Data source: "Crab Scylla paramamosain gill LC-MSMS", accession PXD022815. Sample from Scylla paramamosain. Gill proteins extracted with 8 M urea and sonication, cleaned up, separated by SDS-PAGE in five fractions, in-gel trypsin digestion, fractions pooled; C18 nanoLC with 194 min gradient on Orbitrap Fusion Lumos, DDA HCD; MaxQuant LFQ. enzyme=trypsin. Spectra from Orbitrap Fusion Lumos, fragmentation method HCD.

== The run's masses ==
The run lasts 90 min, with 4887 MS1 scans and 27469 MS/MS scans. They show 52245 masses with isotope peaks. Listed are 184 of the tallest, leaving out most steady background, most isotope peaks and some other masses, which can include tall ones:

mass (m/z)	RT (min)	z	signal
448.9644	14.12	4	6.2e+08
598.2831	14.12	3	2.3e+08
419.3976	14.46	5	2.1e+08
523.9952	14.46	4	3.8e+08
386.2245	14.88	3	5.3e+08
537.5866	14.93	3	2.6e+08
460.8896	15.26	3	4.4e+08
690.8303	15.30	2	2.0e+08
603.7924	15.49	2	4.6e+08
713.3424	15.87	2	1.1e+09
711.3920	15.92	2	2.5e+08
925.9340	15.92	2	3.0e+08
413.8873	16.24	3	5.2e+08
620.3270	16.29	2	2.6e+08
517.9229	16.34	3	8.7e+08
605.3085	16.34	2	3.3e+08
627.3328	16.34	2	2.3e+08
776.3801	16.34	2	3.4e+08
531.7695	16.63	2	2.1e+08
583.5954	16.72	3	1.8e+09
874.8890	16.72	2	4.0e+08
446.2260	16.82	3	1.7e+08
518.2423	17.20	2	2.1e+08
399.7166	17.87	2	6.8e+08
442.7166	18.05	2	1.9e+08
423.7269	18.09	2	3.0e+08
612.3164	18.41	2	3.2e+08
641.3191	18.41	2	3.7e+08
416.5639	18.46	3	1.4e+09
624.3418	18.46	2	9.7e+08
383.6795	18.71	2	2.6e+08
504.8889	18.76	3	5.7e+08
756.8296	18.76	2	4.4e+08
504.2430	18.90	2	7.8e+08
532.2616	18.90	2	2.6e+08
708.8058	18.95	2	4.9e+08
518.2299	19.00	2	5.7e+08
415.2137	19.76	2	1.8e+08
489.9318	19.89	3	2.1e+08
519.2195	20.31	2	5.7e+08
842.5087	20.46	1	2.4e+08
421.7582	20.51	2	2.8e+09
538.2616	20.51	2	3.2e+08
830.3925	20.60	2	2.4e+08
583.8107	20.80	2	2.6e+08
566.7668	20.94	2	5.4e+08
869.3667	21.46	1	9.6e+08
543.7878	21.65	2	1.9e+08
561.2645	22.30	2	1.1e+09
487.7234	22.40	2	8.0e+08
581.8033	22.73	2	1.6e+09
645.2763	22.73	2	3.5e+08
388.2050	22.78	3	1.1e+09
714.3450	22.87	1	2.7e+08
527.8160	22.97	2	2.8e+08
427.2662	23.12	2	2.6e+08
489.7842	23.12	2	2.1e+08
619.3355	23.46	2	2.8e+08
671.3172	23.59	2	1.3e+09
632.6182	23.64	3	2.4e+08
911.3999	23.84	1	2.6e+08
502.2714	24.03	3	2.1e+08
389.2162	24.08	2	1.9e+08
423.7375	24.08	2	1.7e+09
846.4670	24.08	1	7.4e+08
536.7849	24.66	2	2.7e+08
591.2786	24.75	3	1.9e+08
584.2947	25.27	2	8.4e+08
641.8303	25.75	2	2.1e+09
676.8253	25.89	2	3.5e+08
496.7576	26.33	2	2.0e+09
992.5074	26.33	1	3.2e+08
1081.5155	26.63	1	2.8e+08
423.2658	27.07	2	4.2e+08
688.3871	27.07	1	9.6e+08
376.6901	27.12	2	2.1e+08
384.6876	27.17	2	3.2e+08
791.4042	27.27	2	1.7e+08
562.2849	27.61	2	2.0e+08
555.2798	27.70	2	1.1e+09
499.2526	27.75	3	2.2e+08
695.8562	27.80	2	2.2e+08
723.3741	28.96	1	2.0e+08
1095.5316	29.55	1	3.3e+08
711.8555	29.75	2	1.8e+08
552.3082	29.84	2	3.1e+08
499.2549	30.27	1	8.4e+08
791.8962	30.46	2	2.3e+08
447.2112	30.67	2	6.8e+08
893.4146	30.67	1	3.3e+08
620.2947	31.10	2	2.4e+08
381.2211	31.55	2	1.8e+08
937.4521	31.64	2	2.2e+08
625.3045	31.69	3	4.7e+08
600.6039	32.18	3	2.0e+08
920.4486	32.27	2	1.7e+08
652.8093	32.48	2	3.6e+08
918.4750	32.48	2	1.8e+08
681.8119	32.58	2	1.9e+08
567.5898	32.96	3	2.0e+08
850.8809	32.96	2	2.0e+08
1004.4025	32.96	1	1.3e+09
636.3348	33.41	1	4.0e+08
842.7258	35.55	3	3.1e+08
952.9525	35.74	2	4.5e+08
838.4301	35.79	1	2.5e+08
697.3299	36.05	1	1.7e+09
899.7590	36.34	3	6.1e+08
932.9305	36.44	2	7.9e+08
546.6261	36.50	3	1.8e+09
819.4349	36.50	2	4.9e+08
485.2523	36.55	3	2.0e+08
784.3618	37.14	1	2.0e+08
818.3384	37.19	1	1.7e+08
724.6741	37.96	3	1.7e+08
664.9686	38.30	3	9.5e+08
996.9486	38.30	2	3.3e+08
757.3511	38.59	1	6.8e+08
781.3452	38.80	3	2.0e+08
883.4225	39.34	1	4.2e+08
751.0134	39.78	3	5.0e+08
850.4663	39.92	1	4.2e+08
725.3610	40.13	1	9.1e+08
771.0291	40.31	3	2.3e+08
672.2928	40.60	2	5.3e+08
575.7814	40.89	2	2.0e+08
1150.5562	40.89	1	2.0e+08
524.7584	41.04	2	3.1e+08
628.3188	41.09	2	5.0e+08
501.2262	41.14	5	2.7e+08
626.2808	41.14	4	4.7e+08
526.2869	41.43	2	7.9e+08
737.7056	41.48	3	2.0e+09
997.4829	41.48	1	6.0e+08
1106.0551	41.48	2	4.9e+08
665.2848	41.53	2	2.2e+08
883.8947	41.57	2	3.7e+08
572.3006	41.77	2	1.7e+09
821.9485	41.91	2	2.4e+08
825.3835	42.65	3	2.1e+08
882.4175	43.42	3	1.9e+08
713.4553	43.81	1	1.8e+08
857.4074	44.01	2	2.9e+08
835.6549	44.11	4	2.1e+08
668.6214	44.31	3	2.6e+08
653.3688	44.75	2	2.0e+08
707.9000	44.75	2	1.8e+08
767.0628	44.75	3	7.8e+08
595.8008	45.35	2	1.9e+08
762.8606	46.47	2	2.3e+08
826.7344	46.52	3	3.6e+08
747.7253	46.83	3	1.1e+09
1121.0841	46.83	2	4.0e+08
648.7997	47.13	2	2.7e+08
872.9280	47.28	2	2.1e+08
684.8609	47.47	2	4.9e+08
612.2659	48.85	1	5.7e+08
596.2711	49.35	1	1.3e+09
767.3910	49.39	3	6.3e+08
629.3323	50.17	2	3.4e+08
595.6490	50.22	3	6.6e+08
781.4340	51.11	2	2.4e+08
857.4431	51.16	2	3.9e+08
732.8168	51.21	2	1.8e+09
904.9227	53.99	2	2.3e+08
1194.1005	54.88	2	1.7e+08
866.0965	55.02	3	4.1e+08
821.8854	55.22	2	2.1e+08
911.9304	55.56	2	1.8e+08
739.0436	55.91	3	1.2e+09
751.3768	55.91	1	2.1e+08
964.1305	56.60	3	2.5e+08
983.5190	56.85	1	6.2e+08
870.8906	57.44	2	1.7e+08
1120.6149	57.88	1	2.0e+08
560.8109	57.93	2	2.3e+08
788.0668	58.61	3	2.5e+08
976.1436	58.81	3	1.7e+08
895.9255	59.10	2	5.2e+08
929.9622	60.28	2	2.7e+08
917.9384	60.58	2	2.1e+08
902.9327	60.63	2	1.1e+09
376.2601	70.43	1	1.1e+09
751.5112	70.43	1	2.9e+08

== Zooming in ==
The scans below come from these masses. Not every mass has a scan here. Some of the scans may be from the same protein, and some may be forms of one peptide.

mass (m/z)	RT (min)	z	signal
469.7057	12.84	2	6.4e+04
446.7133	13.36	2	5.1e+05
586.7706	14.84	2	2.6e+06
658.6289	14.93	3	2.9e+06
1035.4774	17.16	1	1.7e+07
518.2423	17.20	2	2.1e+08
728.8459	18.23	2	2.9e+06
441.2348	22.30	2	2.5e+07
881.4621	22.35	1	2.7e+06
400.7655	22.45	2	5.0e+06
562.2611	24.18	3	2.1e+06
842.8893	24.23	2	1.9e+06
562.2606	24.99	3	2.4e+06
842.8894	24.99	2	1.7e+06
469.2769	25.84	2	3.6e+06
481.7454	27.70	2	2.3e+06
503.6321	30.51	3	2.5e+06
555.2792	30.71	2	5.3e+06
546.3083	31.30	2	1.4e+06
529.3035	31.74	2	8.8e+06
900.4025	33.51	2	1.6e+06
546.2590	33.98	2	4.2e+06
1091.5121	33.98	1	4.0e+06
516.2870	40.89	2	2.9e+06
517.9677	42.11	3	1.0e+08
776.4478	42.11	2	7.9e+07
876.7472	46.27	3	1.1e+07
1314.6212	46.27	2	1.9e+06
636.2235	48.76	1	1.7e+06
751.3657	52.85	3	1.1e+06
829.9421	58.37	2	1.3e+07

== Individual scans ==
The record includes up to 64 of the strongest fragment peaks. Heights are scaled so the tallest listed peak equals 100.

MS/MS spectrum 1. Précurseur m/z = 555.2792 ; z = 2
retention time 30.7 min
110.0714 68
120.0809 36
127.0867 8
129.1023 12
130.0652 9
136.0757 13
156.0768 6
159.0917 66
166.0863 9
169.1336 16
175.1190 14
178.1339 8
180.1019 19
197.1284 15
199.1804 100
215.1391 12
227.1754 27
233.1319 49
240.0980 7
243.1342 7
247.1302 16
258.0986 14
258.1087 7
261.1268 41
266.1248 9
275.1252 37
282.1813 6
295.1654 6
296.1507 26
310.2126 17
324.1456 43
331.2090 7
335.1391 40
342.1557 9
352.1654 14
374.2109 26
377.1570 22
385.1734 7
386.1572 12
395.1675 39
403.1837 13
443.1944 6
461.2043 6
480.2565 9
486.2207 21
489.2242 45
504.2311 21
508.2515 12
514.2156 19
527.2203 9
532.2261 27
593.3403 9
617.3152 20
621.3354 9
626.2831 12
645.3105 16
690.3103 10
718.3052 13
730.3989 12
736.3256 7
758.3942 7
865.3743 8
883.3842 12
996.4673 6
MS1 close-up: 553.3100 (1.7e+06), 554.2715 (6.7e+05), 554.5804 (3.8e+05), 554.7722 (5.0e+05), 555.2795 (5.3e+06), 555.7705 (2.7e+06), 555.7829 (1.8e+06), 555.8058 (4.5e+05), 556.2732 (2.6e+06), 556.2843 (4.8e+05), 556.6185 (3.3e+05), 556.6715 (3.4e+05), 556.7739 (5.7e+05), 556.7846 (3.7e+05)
Marked peaks: imm H (110.0714); imm F (120.0809); imm W (159.0917); y1 (166.0863); a2 (199.1804); b2 (227.1754); y2 (352.1654); EQH-H2O internal (377.1570); EQH internal (395.1675); QHH internal (403.1837); HHW internal (461.2043); y3 (489.2242); LEQH internal (508.2515); EQHH internal (532.2261); a5 (593.3403); b5 (621.3354); y4 (626.2831); a6 (730.3989); b6 (758.3942); y6-H2O (865.3743); y6 (883.3842); y7 (996.4673)
Top candidate: LLEQHHWF
Assignment confidence: 0.99

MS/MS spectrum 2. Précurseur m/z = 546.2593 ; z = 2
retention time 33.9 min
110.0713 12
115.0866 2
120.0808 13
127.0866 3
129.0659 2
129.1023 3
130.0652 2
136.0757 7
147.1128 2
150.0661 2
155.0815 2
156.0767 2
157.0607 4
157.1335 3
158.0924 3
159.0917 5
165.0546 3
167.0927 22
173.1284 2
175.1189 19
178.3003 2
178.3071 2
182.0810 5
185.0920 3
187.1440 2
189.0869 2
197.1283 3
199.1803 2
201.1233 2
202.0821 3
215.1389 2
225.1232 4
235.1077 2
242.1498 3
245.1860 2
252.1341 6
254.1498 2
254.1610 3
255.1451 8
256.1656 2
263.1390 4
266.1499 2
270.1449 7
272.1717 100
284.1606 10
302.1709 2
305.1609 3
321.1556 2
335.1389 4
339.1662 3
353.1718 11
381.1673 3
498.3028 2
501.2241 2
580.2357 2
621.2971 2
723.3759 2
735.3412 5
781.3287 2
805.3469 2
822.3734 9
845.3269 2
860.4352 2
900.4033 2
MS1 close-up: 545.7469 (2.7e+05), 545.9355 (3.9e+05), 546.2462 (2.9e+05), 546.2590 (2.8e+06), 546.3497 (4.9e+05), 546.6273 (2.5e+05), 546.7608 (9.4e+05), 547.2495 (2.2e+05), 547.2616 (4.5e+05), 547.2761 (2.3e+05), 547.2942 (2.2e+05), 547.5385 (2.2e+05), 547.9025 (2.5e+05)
Marked peaks: imm F (120.0808); a1 (129.0659); b1 (157.0607); y1-NH3 (158.0924); LS-CO internal (173.1284); y1 (175.1189); LS internal (201.1233); SN internal (202.0821); SF internal (235.1077); a2 (242.1498); b2-H2O (252.1341); y2-H2O (254.1610); y2-NH3 (255.1451); b2 (270.1449); y2 (272.1717); b3-H2O (339.1662); y5 (621.2971); y6 (735.3412); y7-NH3 (805.3469); y7 (822.3734)
Top candidate: [+27.9949]-QLSNSFDPR
Assignment confidence: 0.90

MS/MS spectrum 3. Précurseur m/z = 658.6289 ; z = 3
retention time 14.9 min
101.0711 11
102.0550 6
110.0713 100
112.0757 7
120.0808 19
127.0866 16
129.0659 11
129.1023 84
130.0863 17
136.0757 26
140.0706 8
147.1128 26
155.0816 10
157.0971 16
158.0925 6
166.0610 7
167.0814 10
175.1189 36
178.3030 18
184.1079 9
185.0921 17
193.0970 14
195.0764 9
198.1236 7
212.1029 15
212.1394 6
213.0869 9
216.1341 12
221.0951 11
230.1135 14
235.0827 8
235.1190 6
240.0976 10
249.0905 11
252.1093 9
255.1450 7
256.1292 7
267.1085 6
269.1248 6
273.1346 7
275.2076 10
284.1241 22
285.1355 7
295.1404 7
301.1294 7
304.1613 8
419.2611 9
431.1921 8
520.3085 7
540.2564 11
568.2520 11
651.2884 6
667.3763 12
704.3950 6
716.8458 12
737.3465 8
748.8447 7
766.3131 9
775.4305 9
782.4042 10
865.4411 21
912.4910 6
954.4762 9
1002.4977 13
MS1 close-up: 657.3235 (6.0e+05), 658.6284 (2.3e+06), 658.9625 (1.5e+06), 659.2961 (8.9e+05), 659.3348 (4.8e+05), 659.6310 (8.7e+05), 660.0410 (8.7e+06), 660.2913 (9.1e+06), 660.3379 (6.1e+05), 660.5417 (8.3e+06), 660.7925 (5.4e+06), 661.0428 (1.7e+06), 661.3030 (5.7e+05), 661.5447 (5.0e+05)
Marked peaks: imm Q (101.0711); imm E (102.0550); imm H (110.0713); imm F (120.0808); y1-H2O (129.1023); y1-NH3 (130.0863); y1 (147.1128); b2-CH4SO (185.0921); a2 (221.0951); b2 (249.0905); TPG internal (256.1292); y2 (275.2076); PGE internal (284.1241); y4 (419.2611); PGEF internal (431.1921); y5 (520.3085); PGEFH internal (568.2520); y6 (667.3763); y13-CH4SO²⁺ (716.8458); y13²⁺ (748.8447); y7 (782.4042); y8-CH4SO (865.4411); y9-CH4SO (1002.4977)
Top candidate: M[+15.9949]TQTPGEFHM[+15.9949]DFTGSKK
Assignment confidence: 0.98

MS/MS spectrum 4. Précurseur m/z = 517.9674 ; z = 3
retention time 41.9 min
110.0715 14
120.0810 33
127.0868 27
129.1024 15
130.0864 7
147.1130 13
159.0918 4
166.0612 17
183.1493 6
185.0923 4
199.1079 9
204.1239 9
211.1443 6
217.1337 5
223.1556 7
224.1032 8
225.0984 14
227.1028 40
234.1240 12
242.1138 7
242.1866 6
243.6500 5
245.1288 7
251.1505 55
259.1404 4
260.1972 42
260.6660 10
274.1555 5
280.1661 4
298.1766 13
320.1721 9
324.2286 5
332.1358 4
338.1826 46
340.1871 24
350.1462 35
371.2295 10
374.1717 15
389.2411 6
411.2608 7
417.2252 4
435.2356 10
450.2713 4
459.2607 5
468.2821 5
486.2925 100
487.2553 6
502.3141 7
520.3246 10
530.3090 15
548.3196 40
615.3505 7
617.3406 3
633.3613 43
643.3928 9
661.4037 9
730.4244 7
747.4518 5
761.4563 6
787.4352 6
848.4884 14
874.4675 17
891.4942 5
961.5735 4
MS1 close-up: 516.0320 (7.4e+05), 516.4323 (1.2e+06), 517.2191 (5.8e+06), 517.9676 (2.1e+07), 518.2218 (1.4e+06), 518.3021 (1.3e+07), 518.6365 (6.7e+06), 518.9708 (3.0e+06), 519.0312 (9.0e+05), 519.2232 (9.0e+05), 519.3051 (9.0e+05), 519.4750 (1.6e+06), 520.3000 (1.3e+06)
Marked peaks: imm H (110.0715); imm F (120.0810); y1-H2O (129.1024); y1-NH3 (130.0864); y1 (147.1130); PI-CO internal (183.1493); SP internal (185.0923); PE-CO internal (199.1079); PI internal (211.1443); FP-CO internal (217.1337); a2 (223.1556); HS internal (225.0984); PE internal (227.1028); y2-H2O (242.1866); y4²⁺ (243.6500); FP internal (245.1288); b2 (251.1505); SK[+43.0058] internal (259.1404); y2 (260.1972); SPI-H2O internal (280.1661); SPI internal (298.1766); b3-H2O (320.1721); PIL internal (324.2286); b3 (338.1826); PEL internal (340.1871); y3-H2O (371.2295); FPE internal (374.1717); y3 (389.2411); SPIL internal (411.2608); b4-H2O (417.2252); b4 (435.2356); y4-H2O (468.2821); y4 (486.2925); FPEL internal (487.2553); a5 (520.3246); b5-H2O (530.3090); b5 (548.3196); y5-H2O (615.3505); y5 (633.3613); b6-H2O (643.3928); b6 (661.4037); b7-H2O (730.4244); y6-NH3 (787.4352); y7-NH3 (874.4675); y7 (891.4942)
Top candidate: IHSPILSK[+43.0058]FPELK
Assignment confidence: 0.90

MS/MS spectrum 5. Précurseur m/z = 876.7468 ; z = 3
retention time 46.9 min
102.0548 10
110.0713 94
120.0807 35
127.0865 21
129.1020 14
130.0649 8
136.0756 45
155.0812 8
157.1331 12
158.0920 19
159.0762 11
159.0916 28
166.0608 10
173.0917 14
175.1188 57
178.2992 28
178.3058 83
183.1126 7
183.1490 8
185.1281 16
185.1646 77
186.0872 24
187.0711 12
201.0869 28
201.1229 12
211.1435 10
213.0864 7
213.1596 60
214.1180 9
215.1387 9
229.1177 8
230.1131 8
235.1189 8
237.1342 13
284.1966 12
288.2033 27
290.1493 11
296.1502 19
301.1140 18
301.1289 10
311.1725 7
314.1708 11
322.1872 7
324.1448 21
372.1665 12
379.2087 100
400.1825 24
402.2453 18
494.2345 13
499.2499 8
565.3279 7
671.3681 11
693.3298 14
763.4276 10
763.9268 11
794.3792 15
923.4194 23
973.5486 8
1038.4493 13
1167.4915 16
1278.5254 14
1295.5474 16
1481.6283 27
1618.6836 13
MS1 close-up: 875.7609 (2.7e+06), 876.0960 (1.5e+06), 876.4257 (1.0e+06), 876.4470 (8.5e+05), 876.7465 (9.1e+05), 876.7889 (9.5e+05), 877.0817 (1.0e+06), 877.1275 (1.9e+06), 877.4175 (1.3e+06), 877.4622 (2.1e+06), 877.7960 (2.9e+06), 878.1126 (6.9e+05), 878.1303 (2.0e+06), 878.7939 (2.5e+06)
Marked peaks: imm E (102.0548); imm H (110.0713); imm F (120.0807); TA-H2O internal (155.0812); LA-CO internal (157.1331); y1-NH3 (158.0920); AD-CO internal (159.0762); imm W (159.0916); TA internal (173.0917); y1 (175.1188); LA internal (185.1281); a2 (185.1646); NA internal (186.0872); AD internal (187.0711); AE internal (201.0869); EV-CO internal (201.1229); b2 (213.1596); VN internal (214.1180); EV internal (229.1177); VH internal (237.1342); b3 (284.1966); HW-CO internal (296.1502); NAD internal (301.1140); LAE internal (314.1708); y2 (322.1872); HW internal (324.1448); y3 (379.2087); VNAD internal (400.1825); y4 (494.2345); y6 (693.3298); y7 (794.3792); y8 (923.4194); y9 (1038.4493); y10 (1167.4915); y11-NH3 (1278.5254); y11 (1295.5474); y12 (1481.6283); y13 (1618.6836)
Top candidate: VLAEVNADVVHWQEDETAQDGFR
Assignment confidence: 0.99

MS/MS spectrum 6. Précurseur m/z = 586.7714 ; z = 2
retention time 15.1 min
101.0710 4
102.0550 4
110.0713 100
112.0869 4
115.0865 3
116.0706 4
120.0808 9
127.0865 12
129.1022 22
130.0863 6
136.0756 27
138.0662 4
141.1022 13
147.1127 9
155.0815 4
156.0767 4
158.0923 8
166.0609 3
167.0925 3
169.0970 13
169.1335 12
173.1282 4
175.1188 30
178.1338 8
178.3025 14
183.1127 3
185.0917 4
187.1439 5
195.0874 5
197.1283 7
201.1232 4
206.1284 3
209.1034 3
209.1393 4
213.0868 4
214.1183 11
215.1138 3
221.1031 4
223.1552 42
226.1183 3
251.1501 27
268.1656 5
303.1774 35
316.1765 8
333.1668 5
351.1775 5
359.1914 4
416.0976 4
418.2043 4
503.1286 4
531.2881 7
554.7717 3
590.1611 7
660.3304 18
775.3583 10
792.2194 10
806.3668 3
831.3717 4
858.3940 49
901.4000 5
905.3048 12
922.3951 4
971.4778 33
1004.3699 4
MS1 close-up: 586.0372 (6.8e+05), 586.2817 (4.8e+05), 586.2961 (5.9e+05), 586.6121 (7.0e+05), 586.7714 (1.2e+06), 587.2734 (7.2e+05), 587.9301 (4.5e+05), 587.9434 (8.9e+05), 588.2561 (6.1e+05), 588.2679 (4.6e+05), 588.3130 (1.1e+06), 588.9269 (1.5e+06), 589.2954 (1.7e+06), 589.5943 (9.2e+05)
Marked peaks: imm E (102.0550); imm H (110.0713); imm R-NH3 (112.0869); y1-NH3 (158.0923); y1 (175.1188); y2-NH3 (215.1138); a2 (223.1552); b2 (251.1501); y3 (303.1774); y4 (418.2043); y5 (531.2881); p-CH4SO²⁺ (554.7717); y6 (660.3304); y7 (775.3583); b7-CH4SO (806.3668); y8-CH4SO (858.3940); y8 (922.3951); y9-CH4SO (971.4778)
Top candidate: HLM[+15.9949]DELDAGR
Assignment confidence: 0.99

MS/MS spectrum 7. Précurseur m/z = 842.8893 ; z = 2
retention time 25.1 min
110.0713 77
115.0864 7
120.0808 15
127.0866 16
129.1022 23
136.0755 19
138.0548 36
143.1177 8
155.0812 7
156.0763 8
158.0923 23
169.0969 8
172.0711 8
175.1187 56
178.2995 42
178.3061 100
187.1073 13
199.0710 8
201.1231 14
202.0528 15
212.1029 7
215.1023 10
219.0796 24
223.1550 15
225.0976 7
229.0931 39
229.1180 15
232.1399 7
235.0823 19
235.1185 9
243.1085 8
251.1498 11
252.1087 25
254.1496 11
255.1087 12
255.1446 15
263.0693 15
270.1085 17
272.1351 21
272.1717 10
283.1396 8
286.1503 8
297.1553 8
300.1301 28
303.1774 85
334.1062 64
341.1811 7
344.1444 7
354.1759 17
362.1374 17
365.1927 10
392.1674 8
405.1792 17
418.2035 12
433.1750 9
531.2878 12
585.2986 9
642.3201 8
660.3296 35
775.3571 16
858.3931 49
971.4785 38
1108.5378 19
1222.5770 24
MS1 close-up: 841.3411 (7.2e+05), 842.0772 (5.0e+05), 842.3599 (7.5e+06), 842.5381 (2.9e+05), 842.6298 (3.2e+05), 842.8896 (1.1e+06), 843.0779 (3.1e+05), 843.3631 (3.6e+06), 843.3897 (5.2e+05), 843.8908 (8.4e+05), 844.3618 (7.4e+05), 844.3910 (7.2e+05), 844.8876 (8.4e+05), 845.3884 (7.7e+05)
Against scan 6, this peptide measures about 512.24 Da heavier. The peaks in common include that scan's y1, y3, y4, y5, y6 and y7.
Marked peaks: imm H (110.0713); y1-NH3 (158.0923); y1 (175.1187); b3 (229.0931); y2 (232.1399); GNA internal (243.1085); a4 (272.1351); y3-NH3 (286.1503); b4 (300.1301); y3 (303.1774); NHL internal (365.1927); y4 (418.2035); y5 (531.2878); y6-H2O (642.3201); y6 (660.3296); y7 (775.3571); y8-CH4SO (858.3931); y9-CH4SO (971.4785); y10-CH4SO (1108.5378); y11-CH4SO (1222.5770)
Top candidate: GGNAVNHLM[+15.9949]DELDAGR
Assignment confidence: 0.99

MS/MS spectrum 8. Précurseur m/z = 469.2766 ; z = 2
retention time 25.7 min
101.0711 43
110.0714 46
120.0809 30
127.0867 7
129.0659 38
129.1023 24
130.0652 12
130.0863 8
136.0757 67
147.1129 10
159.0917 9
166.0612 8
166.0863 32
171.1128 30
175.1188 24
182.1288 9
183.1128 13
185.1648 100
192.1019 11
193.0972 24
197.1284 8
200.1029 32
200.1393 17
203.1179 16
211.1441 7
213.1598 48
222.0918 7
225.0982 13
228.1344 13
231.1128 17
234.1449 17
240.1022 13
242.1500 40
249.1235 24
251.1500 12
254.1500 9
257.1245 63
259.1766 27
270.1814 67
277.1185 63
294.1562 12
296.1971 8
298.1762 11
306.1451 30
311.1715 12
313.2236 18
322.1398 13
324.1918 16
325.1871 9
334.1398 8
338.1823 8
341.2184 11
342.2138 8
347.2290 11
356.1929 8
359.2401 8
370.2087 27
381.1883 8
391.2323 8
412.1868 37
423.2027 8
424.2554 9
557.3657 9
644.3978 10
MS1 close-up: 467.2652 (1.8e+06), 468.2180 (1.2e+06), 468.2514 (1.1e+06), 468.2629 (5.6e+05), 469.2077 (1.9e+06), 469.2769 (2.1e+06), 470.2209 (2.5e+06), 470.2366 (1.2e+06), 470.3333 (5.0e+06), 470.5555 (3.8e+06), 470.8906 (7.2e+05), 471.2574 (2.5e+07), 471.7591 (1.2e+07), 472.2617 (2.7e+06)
Marked peaks: imm H (110.0714); a1 (129.1023); y1-NH3 (130.0863); y1 (147.1129); y2 (234.1449); y5-H2O²⁺ (270.1814); b2 (294.1562); y3 (347.2290); b3 (381.1883); y7²⁺ (391.2323); y5 (557.3657); y6 (644.3978)
Top candidate: [+43.0058]-IHSPILSK
Assignment confidence: 0.70

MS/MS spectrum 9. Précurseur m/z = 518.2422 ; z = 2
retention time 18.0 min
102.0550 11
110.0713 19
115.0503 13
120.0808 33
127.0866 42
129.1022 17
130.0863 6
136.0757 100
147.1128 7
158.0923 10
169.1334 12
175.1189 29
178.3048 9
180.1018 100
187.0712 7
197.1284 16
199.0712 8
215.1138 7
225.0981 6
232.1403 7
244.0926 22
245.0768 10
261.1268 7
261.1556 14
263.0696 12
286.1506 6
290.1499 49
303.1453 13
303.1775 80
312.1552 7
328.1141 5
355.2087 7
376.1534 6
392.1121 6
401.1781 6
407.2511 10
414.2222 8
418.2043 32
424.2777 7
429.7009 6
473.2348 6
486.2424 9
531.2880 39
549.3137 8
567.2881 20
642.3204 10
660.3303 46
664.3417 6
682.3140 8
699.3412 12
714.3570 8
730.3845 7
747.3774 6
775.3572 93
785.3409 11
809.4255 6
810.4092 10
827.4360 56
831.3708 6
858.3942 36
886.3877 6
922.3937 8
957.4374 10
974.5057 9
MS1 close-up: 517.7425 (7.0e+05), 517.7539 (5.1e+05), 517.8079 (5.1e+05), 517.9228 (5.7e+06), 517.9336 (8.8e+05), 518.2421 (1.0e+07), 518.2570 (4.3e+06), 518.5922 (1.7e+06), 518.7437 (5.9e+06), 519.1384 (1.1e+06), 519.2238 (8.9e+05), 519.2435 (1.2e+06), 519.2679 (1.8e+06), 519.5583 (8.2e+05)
Compared with scan 6, this peptide measures about 137.06 Da lighter. The peaks in common include that scan's y1, y3, y4, y5, y6, y7 and y8.
Marked peaks: imm E (102.0550); y1-NH3 (158.0923); y1 (175.1189); b2-CH4SO (197.1284); y2-NH3 (215.1138); y2 (232.1403); DAG internal (244.0926); b2 (261.1268); y3-NH3 (286.1506); y3 (303.1775); b3-CH4SO (312.1552); b3 (376.1534); M[+15.9949]DE internal (392.1121); y4-NH3 (401.1781); y4 (418.2043); p-CH4SO²⁺ (486.2424); y5 (531.2880); y6-H2O (642.3204); y6 (660.3303); y7 (775.3572); y8-CH4SO (858.3942); y8 (922.3937)
Top candidate: LM[+15.9949]DELDAGR
Assignment confidence: 0.99

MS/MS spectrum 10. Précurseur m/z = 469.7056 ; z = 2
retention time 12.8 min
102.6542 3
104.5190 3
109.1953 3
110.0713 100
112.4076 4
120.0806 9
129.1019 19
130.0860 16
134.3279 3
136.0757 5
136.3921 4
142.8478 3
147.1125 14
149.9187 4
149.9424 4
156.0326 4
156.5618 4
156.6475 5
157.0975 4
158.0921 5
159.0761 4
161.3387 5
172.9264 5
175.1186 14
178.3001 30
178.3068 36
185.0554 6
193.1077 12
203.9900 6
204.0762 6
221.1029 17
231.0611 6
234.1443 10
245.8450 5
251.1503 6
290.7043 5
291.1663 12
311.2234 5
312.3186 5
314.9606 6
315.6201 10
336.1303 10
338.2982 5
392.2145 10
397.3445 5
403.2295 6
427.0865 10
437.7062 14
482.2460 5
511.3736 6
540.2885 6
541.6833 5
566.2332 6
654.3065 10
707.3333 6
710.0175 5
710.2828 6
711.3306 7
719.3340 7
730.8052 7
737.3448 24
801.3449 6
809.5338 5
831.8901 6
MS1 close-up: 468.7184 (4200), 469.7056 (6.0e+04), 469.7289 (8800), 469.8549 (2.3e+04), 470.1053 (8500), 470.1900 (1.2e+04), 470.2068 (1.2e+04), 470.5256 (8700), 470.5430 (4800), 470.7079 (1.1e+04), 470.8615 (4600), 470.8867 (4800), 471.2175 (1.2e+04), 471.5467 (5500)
Marked peaks: imm H (110.0713); imm F (120.0806); y1-H2O (129.1019); y1-NH3 (130.0860); y1 (147.1125); b2-CH4SO (221.1029); y2 (234.1443); y3 (291.1663); b5-H2O²⁺ (315.6201); b3-CH4SO (336.1303); y4 (392.2145); p-CH4SO²⁺ (437.7062); y6 (654.3065); y7-CH4SO (737.3448); y7 (801.3449)
Top candidate: HM[+15.9949]DFTGSK
Assignment confidence: 0.99

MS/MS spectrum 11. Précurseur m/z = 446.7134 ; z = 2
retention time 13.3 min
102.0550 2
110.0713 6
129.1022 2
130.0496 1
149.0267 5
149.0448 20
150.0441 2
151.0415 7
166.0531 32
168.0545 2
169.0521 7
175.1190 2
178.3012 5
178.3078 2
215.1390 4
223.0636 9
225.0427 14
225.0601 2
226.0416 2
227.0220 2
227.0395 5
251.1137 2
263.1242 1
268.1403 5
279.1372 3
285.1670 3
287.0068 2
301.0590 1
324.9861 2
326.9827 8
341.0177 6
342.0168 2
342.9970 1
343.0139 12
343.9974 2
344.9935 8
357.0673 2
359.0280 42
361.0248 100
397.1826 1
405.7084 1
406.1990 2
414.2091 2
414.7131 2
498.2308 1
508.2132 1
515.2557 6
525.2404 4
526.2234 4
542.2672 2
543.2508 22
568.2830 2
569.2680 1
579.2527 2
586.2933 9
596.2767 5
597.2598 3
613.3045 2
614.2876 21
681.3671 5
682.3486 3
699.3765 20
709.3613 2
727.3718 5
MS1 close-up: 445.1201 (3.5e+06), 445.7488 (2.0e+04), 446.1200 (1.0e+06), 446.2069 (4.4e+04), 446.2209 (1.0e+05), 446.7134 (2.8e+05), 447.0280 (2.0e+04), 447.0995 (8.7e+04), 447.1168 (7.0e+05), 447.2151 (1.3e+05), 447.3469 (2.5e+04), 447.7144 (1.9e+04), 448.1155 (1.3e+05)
Marked peaks: imm E (102.0550); y1 (166.0531); y2-CH4SO (215.1390); b4-H2O²⁺ (263.1242); b2-NH3 (268.1403); y2 (279.1372); b2 (285.1670); b3-NH3 (397.1826); b3 (414.2091); p-CH4SO²⁺ (414.7131); a4 (515.2557); b4-H2O (525.2404); b4-NH3 (526.2234); b4 (543.2508); a5 (586.2933); b5-H2O (596.2767); b5-NH3 (597.2598); b5 (614.2876); a6 (699.3765); b6-H2O (709.3613); b6 (727.3718)
Top candidate: QREEALM[+15.9949]
Assignment confidence: 0.99

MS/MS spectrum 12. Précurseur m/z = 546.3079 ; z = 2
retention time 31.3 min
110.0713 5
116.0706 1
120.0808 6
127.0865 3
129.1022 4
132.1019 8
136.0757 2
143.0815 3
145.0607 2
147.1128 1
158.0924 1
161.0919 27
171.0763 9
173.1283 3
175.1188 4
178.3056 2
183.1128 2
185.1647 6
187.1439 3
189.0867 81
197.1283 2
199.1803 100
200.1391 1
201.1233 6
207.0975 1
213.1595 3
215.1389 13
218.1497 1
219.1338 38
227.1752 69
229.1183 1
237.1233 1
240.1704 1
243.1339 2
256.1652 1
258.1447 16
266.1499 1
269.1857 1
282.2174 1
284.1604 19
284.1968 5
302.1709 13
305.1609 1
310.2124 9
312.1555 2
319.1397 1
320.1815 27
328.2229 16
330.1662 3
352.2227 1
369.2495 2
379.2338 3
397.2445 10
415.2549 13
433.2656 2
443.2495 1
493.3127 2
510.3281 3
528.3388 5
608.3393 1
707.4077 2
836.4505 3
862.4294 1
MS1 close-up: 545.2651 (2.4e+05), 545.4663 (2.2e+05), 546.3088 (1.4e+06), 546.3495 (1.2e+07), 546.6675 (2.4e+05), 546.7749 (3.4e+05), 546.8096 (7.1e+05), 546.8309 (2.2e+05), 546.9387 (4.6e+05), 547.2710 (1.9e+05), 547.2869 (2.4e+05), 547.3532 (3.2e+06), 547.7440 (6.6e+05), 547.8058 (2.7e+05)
Marked peaks: no assignments
Top candidate: no peptide assigned

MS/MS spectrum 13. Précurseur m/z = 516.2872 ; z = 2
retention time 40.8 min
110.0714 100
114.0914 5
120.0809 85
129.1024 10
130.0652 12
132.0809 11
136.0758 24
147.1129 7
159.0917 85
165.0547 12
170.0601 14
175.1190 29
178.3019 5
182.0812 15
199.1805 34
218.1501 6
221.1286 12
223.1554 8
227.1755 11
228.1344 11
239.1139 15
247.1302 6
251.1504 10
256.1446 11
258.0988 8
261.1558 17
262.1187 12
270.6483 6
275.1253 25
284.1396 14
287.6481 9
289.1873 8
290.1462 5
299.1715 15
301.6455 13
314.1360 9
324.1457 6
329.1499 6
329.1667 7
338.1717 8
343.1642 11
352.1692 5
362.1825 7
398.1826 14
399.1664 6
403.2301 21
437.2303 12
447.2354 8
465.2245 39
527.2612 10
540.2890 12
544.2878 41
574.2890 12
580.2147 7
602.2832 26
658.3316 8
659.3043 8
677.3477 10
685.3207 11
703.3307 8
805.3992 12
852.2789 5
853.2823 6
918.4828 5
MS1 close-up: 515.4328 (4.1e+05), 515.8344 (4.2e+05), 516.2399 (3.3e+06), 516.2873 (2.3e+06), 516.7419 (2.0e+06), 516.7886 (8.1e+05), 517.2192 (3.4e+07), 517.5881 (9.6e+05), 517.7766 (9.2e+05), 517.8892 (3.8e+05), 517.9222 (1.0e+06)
Marked peaks: imm F (120.0809); y1-H2O (129.1024); y1 (147.1129); imm W (159.0917); a2 (199.1805); b2 (227.1755); y2 (261.1558); NPW internal (398.1826); y3 (447.2354); y4-NH3 (527.2612); y4 (544.2878); y5 (658.3316); y6 (805.3992); y7 (918.4828)
Top candidate: ILFNPWNK
Assignment confidence: 0.98

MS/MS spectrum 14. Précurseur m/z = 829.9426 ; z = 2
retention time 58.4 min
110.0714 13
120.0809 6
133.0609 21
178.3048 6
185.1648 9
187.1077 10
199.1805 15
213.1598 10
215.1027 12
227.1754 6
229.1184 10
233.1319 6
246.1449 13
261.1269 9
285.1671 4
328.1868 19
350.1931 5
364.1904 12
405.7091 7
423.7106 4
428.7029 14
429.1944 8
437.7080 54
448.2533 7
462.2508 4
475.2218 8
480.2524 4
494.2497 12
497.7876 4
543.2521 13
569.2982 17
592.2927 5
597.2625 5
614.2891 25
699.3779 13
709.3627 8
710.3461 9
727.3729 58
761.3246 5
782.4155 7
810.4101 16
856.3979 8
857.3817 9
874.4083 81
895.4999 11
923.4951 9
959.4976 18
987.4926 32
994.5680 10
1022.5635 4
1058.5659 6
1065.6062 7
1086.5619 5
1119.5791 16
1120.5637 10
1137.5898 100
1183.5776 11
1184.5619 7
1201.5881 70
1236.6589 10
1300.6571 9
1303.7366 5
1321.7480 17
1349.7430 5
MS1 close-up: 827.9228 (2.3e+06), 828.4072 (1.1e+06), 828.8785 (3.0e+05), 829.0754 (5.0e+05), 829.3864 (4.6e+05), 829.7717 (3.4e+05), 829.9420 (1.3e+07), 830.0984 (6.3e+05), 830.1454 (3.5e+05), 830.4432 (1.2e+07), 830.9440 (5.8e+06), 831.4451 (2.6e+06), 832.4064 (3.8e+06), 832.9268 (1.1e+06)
Against scan 11, the neutral mass is about 766.46 Da heavier. The peaks in common include scan 11's b2, b4, b5 and b6.
Marked peaks: y1 (133.0609); LV-CO internal (185.1648); VD-CO internal (187.1077); LL-CO internal (199.1805); LV internal (213.1598); VD internal (215.1027); LL internal (227.1754); y2-NH3 (229.1184); LM[+15.9949]-CO internal (233.1319); y2 (246.1449); LM[+15.9949] internal (261.1269); b2 (285.1671); LVD internal (328.1868); b7-H2O²⁺ (428.7029); b7-NH3²⁺ (429.1944); b7²⁺ (437.7080); M[+15.9949]LVD internal (475.2218); b8²⁺ (494.2497); b4 (543.2521); b10-H2O²⁺ (592.2927); b5-NH3 (597.2625); b5 (614.2891); a6 (699.3779); b6-H2O (709.3627); b6-NH3 (710.3461); b6 (727.3729); b7-CH4SO (810.4101); b7-H2O (856.3979); b7-NH3 (857.3817); b7 (874.4083); b8-CH4SO (923.4951); a8 (959.4976); b8 (987.4926); b9-CH4SO (1022.5635); a9 (1058.5659); b9 (1086.5619); b10-CH4SO (1137.5898); b10-H2O (1183.5776); b10-NH3 (1184.5619); b10 (1201.5881); b11-CH4SO (1236.6589); b11 (1300.6571); b12-CH4SO (1349.7430)
Top candidate: QREEALM[+15.9949]LVDVLLN
Assignment confidence: 0.99

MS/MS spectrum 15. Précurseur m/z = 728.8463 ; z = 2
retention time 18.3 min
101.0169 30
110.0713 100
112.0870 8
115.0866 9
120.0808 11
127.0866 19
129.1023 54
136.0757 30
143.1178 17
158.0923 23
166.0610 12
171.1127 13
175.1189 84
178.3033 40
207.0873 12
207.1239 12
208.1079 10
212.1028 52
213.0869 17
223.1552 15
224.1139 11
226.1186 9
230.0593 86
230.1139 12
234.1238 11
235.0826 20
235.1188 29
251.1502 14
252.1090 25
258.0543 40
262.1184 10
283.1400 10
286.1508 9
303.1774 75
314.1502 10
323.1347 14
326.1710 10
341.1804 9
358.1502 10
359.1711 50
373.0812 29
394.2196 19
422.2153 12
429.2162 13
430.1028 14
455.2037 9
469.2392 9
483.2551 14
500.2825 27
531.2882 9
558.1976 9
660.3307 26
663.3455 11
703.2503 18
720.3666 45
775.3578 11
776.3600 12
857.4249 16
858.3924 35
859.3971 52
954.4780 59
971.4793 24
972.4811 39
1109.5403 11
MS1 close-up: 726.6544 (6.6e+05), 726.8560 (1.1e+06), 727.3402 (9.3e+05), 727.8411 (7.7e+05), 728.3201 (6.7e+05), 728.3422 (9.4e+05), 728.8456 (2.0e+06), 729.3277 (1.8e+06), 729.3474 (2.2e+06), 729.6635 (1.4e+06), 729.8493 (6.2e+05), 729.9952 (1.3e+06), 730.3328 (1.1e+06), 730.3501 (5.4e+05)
Compared with scan 7, this peptide measures about 228.09 Da lighter. The peaks in common include that scan's y1, y3, y5, y6 and y7.
Marked peaks: imm H (110.0713); imm R-NH3 (112.0870); a2 (143.1178); y1-NH3 (158.0923); b2 (171.1127); y1 (175.1189); y3-NH3 (286.1508); y3 (303.1774); a4 (394.2196); b4 (422.2153); y5 (531.2882); y6 (660.3307); y7 (775.3578); y8-CH4SO (858.3924); y9-CH4SO (971.4793)
Top candidate: AVNHLM[+15.9949]DELDAGR
Assignment confidence: 0.99

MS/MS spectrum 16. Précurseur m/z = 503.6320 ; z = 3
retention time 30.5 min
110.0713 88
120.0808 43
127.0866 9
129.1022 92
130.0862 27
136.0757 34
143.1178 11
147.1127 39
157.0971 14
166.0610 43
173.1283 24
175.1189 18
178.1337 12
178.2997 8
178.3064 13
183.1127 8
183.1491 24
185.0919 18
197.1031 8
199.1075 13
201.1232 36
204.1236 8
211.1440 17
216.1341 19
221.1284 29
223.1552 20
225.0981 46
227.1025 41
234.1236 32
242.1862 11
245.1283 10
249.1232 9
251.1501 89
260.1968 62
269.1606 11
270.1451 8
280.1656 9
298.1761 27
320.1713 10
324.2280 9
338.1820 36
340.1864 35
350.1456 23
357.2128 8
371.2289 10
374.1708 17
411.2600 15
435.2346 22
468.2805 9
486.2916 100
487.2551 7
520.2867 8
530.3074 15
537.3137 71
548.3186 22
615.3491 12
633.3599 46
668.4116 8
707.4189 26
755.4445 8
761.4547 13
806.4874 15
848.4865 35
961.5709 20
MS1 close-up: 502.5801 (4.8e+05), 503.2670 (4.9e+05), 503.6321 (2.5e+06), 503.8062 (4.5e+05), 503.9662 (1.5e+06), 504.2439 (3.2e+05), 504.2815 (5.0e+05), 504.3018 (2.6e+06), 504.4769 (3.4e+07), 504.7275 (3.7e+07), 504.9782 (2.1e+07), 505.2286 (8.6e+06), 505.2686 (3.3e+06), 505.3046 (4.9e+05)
Against scan 4, the neutral mass is about 43.01 Da lighter. The peaks in common include that scan's b2, b3, b4, b5, y1, y2, y4 and y5. Moved by the same mass: scan 4's y7 to 848.4865.
Marked peaks: imm H (110.0713); imm F (120.0808); y1-H2O (129.1022); y1-NH3 (130.0862); y1 (147.1127); SP-CO internal (157.0971); LS-CO internal (173.1283); LS-H2O internal (183.1127); PI-CO internal (183.1491); SP internal (185.0919); HS-CO internal (197.1031); PE-CO internal (199.1075); LS internal (201.1232); PI internal (211.1440); SK internal (216.1341); a2 (223.1552); HS internal (225.0981); PE internal (227.1025); y2-H2O (242.1862); FP internal (245.1283); b2 (251.1501); y2 (260.1968); SPI-H2O internal (280.1656); SPI internal (298.1761); b3-H2O (320.1713); PIL internal (324.2280); b3 (338.1820); PEL internal (340.1864); y3-H2O (371.2289); FPE internal (374.1708); SPIL internal (411.2600); b4 (435.2346); y4-H2O (468.2805); y4 (486.2916); FPEL internal (487.2551); b5-H2O (530.3074); b5 (548.3186); y5-H2O (615.3491); y5 (633.3599); y6 (761.4547); y7 (848.4865); y8 (961.5709)
Top candidate: IHSPILSKFPELK
Assignment confidence: 0.99

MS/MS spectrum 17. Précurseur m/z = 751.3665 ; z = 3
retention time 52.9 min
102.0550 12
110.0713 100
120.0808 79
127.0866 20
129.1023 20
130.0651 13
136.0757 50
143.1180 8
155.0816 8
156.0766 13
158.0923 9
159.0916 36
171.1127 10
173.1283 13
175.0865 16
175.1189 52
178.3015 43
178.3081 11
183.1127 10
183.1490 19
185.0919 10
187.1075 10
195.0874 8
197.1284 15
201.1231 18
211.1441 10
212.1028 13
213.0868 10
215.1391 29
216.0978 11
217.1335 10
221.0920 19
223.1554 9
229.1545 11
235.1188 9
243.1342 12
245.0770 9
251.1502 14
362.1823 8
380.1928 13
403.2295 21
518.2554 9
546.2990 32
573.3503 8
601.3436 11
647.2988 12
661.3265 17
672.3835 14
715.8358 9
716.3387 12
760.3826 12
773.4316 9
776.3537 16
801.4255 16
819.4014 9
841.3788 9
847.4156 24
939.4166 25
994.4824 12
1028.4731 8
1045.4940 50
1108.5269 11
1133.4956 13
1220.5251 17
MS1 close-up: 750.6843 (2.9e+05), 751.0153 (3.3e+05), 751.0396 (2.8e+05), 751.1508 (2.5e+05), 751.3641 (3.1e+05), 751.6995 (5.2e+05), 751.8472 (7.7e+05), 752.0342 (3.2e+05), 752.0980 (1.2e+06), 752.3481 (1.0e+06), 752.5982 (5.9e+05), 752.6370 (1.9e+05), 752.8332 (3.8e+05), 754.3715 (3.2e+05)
Marked peaks: imm E (102.0550); imm F (120.0808); y1-NH3 (158.0923); y1 (175.1189); y3 (403.2295); y4 (518.2554); a5 (573.3503); b5 (601.3436); y5 (647.2988); b6 (672.3835); y6 (760.3826); a7 (773.4316); b7 (801.4255); y7 (847.4156); y8 (994.4824); b9-NH3 (1028.4731); b9 (1045.4940); y9 (1108.5269)
Top candidate: RFPSLAEEDVNFSIEDIDR
Assignment confidence: 0.99

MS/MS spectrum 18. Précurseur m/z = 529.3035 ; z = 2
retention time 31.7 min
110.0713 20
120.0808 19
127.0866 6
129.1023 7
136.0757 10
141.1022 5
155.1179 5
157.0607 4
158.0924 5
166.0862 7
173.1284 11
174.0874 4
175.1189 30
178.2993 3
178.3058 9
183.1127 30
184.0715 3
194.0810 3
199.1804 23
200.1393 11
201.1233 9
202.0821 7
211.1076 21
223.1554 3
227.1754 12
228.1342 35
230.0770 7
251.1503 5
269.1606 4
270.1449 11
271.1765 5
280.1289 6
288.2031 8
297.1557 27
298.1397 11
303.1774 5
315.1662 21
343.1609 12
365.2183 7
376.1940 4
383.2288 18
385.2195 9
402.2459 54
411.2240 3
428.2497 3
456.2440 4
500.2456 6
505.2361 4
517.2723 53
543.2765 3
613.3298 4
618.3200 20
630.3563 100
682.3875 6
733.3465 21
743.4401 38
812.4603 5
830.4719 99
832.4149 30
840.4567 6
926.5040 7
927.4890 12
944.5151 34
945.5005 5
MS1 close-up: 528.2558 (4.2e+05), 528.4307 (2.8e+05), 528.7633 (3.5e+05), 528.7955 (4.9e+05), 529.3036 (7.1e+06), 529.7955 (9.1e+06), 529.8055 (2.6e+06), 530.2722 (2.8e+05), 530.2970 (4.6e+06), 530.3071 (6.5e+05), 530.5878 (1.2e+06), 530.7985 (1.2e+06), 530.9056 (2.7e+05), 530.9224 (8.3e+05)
Marked peaks: y1-NH3 (158.0924); SL-CO internal (173.1284); NS-CO internal (174.0874); y1 (175.1189); SL-H2O internal (183.1127); NS-H2O internal (184.0715); LI-CO internal (199.1804); a2 (200.1393); SL internal (201.1233); NS internal (202.0821); b2-NH3 (211.1076); LI internal (227.1754); b2 (228.1342); DN internal (230.0770); y2-NH3 (271.1765); y2 (288.2031); b3-H2O (297.1557); b3-NH3 (298.1397); b3 (315.1662); IDN internal (343.1609); y3-NH3 (385.2195); y3 (402.2459); b4-NH3 (411.2240); b4 (428.2497); LIDN internal (456.2440); y4-NH3 (500.2456); y4 (517.2723); y5-NH3 (613.3298); y5 (630.3563); y6 (743.4401); y7-H2O (812.4603); y7 (830.4719); y8-H2O (926.5040); y8-NH3 (927.4890); y8 (944.5151)
Top candidate: LNSLIDNIR
Assignment confidence: 0.99

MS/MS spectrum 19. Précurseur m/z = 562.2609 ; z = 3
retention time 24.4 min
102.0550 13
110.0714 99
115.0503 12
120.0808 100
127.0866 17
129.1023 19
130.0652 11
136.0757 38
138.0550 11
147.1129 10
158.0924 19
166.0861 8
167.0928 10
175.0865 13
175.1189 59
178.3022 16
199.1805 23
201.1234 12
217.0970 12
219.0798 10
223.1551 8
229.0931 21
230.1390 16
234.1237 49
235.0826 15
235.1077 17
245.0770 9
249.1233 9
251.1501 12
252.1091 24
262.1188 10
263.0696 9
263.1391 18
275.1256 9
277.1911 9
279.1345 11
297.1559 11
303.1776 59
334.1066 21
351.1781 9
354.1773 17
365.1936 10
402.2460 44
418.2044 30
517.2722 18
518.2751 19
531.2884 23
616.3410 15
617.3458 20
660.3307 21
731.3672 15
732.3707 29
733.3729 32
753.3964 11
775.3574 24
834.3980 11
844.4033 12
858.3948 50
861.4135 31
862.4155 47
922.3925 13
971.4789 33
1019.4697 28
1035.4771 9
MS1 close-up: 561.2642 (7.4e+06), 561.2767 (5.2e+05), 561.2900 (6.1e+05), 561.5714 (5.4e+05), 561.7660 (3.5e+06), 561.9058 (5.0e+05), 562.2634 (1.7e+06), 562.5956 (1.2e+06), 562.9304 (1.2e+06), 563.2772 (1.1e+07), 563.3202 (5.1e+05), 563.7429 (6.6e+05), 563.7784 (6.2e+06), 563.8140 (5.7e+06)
Same neutral mass as scan 7, in a different charge state. Recurring here: scan 7's b3, y1, y3, y4, y5, y6 and y7.
Marked peaks: imm E (102.0550); imm H (110.0714); b2 (115.0503); y1-NH3 (158.0924); y1 (175.1189); b3 (229.0931); y3 (303.1776); VNH internal (351.1781); NHL internal (365.1936); y4 (418.2044); y5 (531.2884); y6 (660.3307); y7 (775.3574); y8-CH4SO (858.3948); y8 (922.3925); y9-CH4SO (971.4789); y9 (1035.4771)
Top candidate: GGNAVNHLM[+15.9949]DELDAGR
Assignment confidence: 0.99

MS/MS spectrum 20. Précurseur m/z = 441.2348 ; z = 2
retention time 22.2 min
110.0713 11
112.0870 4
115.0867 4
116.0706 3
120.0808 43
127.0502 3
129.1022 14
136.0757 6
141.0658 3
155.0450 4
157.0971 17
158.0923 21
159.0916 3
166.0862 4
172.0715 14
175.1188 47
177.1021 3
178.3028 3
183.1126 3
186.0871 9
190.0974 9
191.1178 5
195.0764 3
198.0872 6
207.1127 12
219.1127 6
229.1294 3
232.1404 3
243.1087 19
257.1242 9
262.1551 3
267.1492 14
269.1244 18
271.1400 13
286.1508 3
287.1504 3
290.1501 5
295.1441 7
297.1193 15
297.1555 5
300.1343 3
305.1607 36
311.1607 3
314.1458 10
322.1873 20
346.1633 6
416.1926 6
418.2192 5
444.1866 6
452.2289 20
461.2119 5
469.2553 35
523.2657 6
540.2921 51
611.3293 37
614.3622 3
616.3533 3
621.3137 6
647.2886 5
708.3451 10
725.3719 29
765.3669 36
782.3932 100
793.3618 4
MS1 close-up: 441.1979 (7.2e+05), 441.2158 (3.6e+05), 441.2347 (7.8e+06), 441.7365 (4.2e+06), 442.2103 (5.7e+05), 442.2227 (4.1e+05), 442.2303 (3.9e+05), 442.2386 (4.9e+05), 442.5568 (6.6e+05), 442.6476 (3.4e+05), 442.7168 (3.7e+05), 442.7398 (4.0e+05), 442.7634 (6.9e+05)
Marked peaks: imm R-NH3 (112.0870); imm F (120.0808); a2 (129.1022); b2 (157.0971); y1-NH3 (158.0923); GN internal (172.0715); y1 (175.1188); NA internal (186.0871); AF-CO internal (191.1178); AF internal (219.1127); GNA internal (243.1087); NAA internal (257.1242); FF-CO internal (267.1492); b3 (271.1400); AAF internal (290.1501); FF internal (295.1441); y2-NH3 (305.1607); GNAA internal (314.1458); y2 (322.1873); y3-NH3 (452.2289); y3 (469.2553); y4-NH3 (523.2657); y4 (540.2921); y5 (611.3293); y6-NH3 (708.3451); y6 (725.3719); y7-NH3 (765.3669); y7 (782.3932)
Top candidate: VGNAAFFR
Assignment confidence: 0.99

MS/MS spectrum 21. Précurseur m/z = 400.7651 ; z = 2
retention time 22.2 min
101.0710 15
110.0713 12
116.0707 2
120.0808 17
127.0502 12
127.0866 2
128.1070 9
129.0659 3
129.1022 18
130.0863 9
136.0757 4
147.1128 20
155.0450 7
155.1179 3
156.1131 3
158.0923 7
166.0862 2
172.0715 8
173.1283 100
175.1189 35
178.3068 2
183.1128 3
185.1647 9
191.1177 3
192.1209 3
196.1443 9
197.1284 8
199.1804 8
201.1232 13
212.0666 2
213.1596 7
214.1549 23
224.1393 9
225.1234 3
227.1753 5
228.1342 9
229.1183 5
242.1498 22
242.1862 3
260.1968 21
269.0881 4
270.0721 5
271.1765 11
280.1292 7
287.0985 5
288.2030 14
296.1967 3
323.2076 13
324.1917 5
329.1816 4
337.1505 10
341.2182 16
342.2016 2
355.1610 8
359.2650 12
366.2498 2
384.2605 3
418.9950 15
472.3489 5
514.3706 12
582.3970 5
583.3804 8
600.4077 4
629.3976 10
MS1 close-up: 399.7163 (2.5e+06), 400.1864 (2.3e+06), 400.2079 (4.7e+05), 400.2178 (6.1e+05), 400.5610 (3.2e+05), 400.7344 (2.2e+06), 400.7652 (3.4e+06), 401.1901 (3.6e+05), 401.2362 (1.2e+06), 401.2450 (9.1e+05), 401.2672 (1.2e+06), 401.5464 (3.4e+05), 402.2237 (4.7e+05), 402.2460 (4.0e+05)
Marked peaks: imm Q (101.0710); y1-H2O (129.1022); y1-NH3 (130.0863); y1 (147.1128); a2 (173.1283); b2-H2O (183.1128); b2 (201.1232); y2-H2O (242.1862); y2 (260.1968); b3 (329.1816); VQI internal (341.2182); y3 (359.2650); y4 (472.3489); y5-NH3 (583.3804); y5 (600.4077)
Top candidate: TVQIVLK
Assignment confidence: 0.99

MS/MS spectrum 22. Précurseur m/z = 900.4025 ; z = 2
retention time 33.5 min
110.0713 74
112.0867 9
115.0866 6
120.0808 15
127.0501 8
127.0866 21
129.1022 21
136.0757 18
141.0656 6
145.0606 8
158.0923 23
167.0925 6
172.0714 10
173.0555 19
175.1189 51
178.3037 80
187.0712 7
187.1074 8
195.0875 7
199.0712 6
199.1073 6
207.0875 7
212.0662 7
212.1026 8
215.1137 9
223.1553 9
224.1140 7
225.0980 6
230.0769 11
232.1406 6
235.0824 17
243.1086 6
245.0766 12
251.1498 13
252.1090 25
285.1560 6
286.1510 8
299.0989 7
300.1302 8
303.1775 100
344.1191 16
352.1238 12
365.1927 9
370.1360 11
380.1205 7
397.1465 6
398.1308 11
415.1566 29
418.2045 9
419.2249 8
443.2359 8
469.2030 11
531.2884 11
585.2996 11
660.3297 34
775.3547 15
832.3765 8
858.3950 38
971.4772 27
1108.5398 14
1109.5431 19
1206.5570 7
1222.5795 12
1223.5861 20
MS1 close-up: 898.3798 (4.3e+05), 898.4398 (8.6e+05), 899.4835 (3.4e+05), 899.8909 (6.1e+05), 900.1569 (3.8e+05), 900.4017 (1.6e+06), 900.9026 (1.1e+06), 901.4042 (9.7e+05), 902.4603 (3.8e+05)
Against scan 7, this peptide measures about 115.03 Da heavier. The peaks in common include that scan's y1, y2, y3, y4, y5, y6 and y7. Moved by the same mass: that scan's b3 to 344.1191 (b4 here), b4 to 415.1566 (b5 here).
Marked peaks: imm H (110.0713); imm R-NH3 (112.0867); a2 (145.0606); y1-NH3 (158.0923); GN internal (172.0714); b2 (173.0555); y1 (175.1189); DA internal (187.0712); b3-H2O (212.0662); y2-NH3 (215.1137); HL-CO internal (223.1553); NH-CO internal (224.1140); b3 (230.0769); y2 (232.1406); GNA internal (243.1086); DE internal (245.0766); HL internal (251.1498); NH internal (252.1090); NAV internal (285.1560); y3-NH3 (286.1510); GGNA internal (300.1302); y3 (303.1775); b4 (344.1191); NHL internal (365.1927); b5-H2O (397.1465); b5-NH3 (398.1308); b5 (415.1566); y4 (418.2045); y5 (531.2884); y6 (660.3297); y7 (775.3547); y8-CH4SO (858.3950); y9-CH4SO (971.4772); y10-CH4SO (1108.5398); y10-CH4SO 13C (1109.5431); y11-CH4SO (1222.5795)
Top candidate: DGGNAVNHLM[+15.9949]DELDAGR
Assignment confidence: 0.99

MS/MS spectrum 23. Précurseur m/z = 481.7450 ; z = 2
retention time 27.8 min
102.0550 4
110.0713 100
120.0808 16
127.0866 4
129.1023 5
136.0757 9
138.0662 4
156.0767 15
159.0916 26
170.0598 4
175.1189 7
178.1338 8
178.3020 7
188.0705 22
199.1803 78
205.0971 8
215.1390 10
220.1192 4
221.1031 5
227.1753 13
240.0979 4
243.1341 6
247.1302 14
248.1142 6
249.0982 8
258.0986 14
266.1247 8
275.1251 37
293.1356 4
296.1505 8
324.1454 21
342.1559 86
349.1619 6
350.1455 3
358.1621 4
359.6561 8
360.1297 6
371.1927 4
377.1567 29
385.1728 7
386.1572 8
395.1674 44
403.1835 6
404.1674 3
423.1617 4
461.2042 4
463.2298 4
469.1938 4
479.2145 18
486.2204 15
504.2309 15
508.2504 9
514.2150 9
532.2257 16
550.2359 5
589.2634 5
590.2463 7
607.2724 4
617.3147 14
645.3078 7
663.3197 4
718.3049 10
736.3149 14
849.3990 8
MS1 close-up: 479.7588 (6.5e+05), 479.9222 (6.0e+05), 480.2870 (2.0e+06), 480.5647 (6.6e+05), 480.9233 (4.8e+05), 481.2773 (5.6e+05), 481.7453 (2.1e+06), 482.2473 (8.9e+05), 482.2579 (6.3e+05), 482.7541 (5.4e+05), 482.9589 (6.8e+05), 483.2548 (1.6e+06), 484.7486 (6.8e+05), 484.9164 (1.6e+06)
Relative to scan 1, this peptide measures about 147.07 Da lighter. Recurring here: scan 1's b2. Moved by the same mass: scan 1's y2 to 205.0971 (y1 here), y3 to 342.1559 (y2 here), y4 to 479.2145 (y3 here), y6 to 736.3149 (y5 here), y7 to 849.3990 (y6 here).
Marked peaks: imm E (102.0550); imm H (110.0713); imm W (159.0916); a2 (199.1803); y1 (205.0971); LE-CO internal (215.1390); b2 (227.1753); LE internal (243.1341); HH-CO internal (247.1302); QH internal (266.1247); HH internal (275.1251); y2-H2O (324.1454); y2 (342.1559); y5-H2O²⁺ (359.6561); LEQ internal (371.1927); EQH-H2O internal (377.1567); EQH internal (395.1674); QHH internal (403.1835); y3-H2O (461.2042); y3 (479.2145); LEQH internal (508.2504); EQHH internal (532.2257); y4-H2O (589.2634); y4-NH3 (590.2463); y4 (607.2724); y5-H2O (718.3049); y5 (736.3149); y6 (849.3990)
Top candidate: LLEQHHW
Assignment confidence: 0.99

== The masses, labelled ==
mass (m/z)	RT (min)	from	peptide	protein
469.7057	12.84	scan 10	HM[+15.9949]DFTGSK	Tyrosinase copper-binding domain-containing protein (A0AAW0UDF1)
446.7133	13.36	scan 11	QREEALM[+15.9949]	Tyrosinase copper-binding domain-containing protein (A0AAW0UDF1)
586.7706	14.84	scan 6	HLM[+15.9949]DELDAGR	Tyrosinase copper-binding domain-containing protein (A0AAW0UDF1)
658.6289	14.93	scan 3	M[+15.9949]TQTPGEFHM[+15.9949]DFTGSKK	Tyrosinase copper-binding domain-containing protein (A0AAW0UDF1)
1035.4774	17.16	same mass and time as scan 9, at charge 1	LM[+15.9949]DELDAGR	Tyrosinase copper-binding domain-containing protein (A0AAW0UDF1)
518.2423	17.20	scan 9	LM[+15.9949]DELDAGR	Tyrosinase copper-binding domain-containing protein (A0AAW0UDF1)
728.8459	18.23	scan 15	AVNHLM[+15.9949]DELDAGR	Tyrosinase copper-binding domain-containing protein (A0AAW0UDF1)
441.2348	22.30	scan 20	VGNAAFFR	Tyrosinase copper-binding domain-containing protein (A0AAW0UDF1)
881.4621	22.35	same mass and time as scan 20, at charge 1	VGNAAFFR	Tyrosinase copper-binding domain-containing protein (A0AAW0UDF1)
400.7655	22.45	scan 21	TVQIVLK	Transglutaminase-like domain-containing protein (A0AAW0TQQ7)
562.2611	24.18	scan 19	GGNAVNHLM[+15.9949]DELDAGR	Tyrosinase copper-binding domain-containing protein (A0AAW0UDF1)
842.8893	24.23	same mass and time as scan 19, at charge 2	GGNAVNHLM[+15.9949]DELDAGR	Tyrosinase copper-binding domain-containing protein (A0AAW0UDF1)
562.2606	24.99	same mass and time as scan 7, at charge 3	GGNAVNHLM[+15.9949]DELDAGR	Tyrosinase copper-binding domain-containing protein (A0AAW0UDF1)
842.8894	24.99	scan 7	GGNAVNHLM[+15.9949]DELDAGR	Tyrosinase copper-binding domain-containing protein (A0AAW0UDF1)
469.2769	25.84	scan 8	[+43.0058]-IHSPILSK (uncertain)	Tyrosinase copper-binding domain-containing protein (A0AAW0UDF1), if the peptide is right
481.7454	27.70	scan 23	LLEQHHW	Tyrosinase copper-binding domain-containing protein (A0AAW0UDF1)
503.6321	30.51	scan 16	IHSPILSKFPELK	Tyrosinase copper-binding domain-containing protein (A0AAW0UDF1)
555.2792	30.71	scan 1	LLEQHHWF	Tyrosinase copper-binding domain-containing protein (A0AAW0UDF1)
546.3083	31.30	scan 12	unknown	-
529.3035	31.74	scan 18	LNSLIDNIR	Transglutaminase-like domain-containing protein (A0AAW0TQQ7)
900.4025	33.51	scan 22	DGGNAVNHLM[+15.9949]DELDAGR	Tyrosinase copper-binding domain-containing protein (A0AAW0UDF1)
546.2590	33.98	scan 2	[+27.9949]-QLSNSFDPR	Tyrosinase copper-binding domain-containing protein (A0AAW0UDF1)
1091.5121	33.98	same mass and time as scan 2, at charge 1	[+27.9949]-QLSNSFDPR	Tyrosinase copper-binding domain-containing protein (A0AAW0UDF1)
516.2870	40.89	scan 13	ILFNPWNK	Transglutaminase-like domain-containing protein (A0AAW0TQQ7)
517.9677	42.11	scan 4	IHSPILSK[+43.0058]FPELK	Tyrosinase copper-binding domain-containing protein (A0AAW0UDF1)
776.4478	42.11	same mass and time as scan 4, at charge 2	IHSPILSK[+43.0058]FPELK	Tyrosinase copper-binding domain-containing protein (A0AAW0UDF1)
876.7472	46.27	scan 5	VLAEVNADVVHWQEDETAQDGFR	Transglutaminase-like domain-containing protein (A0AAW0TQQ7)
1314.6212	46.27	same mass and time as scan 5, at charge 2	VLAEVNADVVHWQEDETAQDGFR	Transglutaminase-like domain-containing protein (A0AAW0TQQ7)
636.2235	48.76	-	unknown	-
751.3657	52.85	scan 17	RFPSLAEEDVNFSIEDIDR	Transglutaminase-like domain-containing protein (A0AAW0TQQ7)
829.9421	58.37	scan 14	QREEALM[+15.9949]LVDVLLN	Tyrosinase copper-binding domain-containing protein (A0AAW0UDF1)

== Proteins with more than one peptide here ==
- Scans 1, 2, 3, 4, 6, 7, 9, 10, 11, 14, 15, 16, 19, 20, 22 and 23: 14 peptides of Tyrosinase copper-binding domain-containing protein (O3P69_004988, A0AAW0UDF1). These scans cover residues 35-56, 64-88, 95-108, 116-123 and 175-191 of its 834 residues. Scan 8 may belong here too.
- Scans 5, 13, 17, 18 and 21: 5 peptides of Transglutaminase-like domain-containing protein (O3P69_012822, A0AAW0TQQ7). These scans cover residues 127-135, 290-297, 538-560, 626-644 and 666-672 of its 846 residues.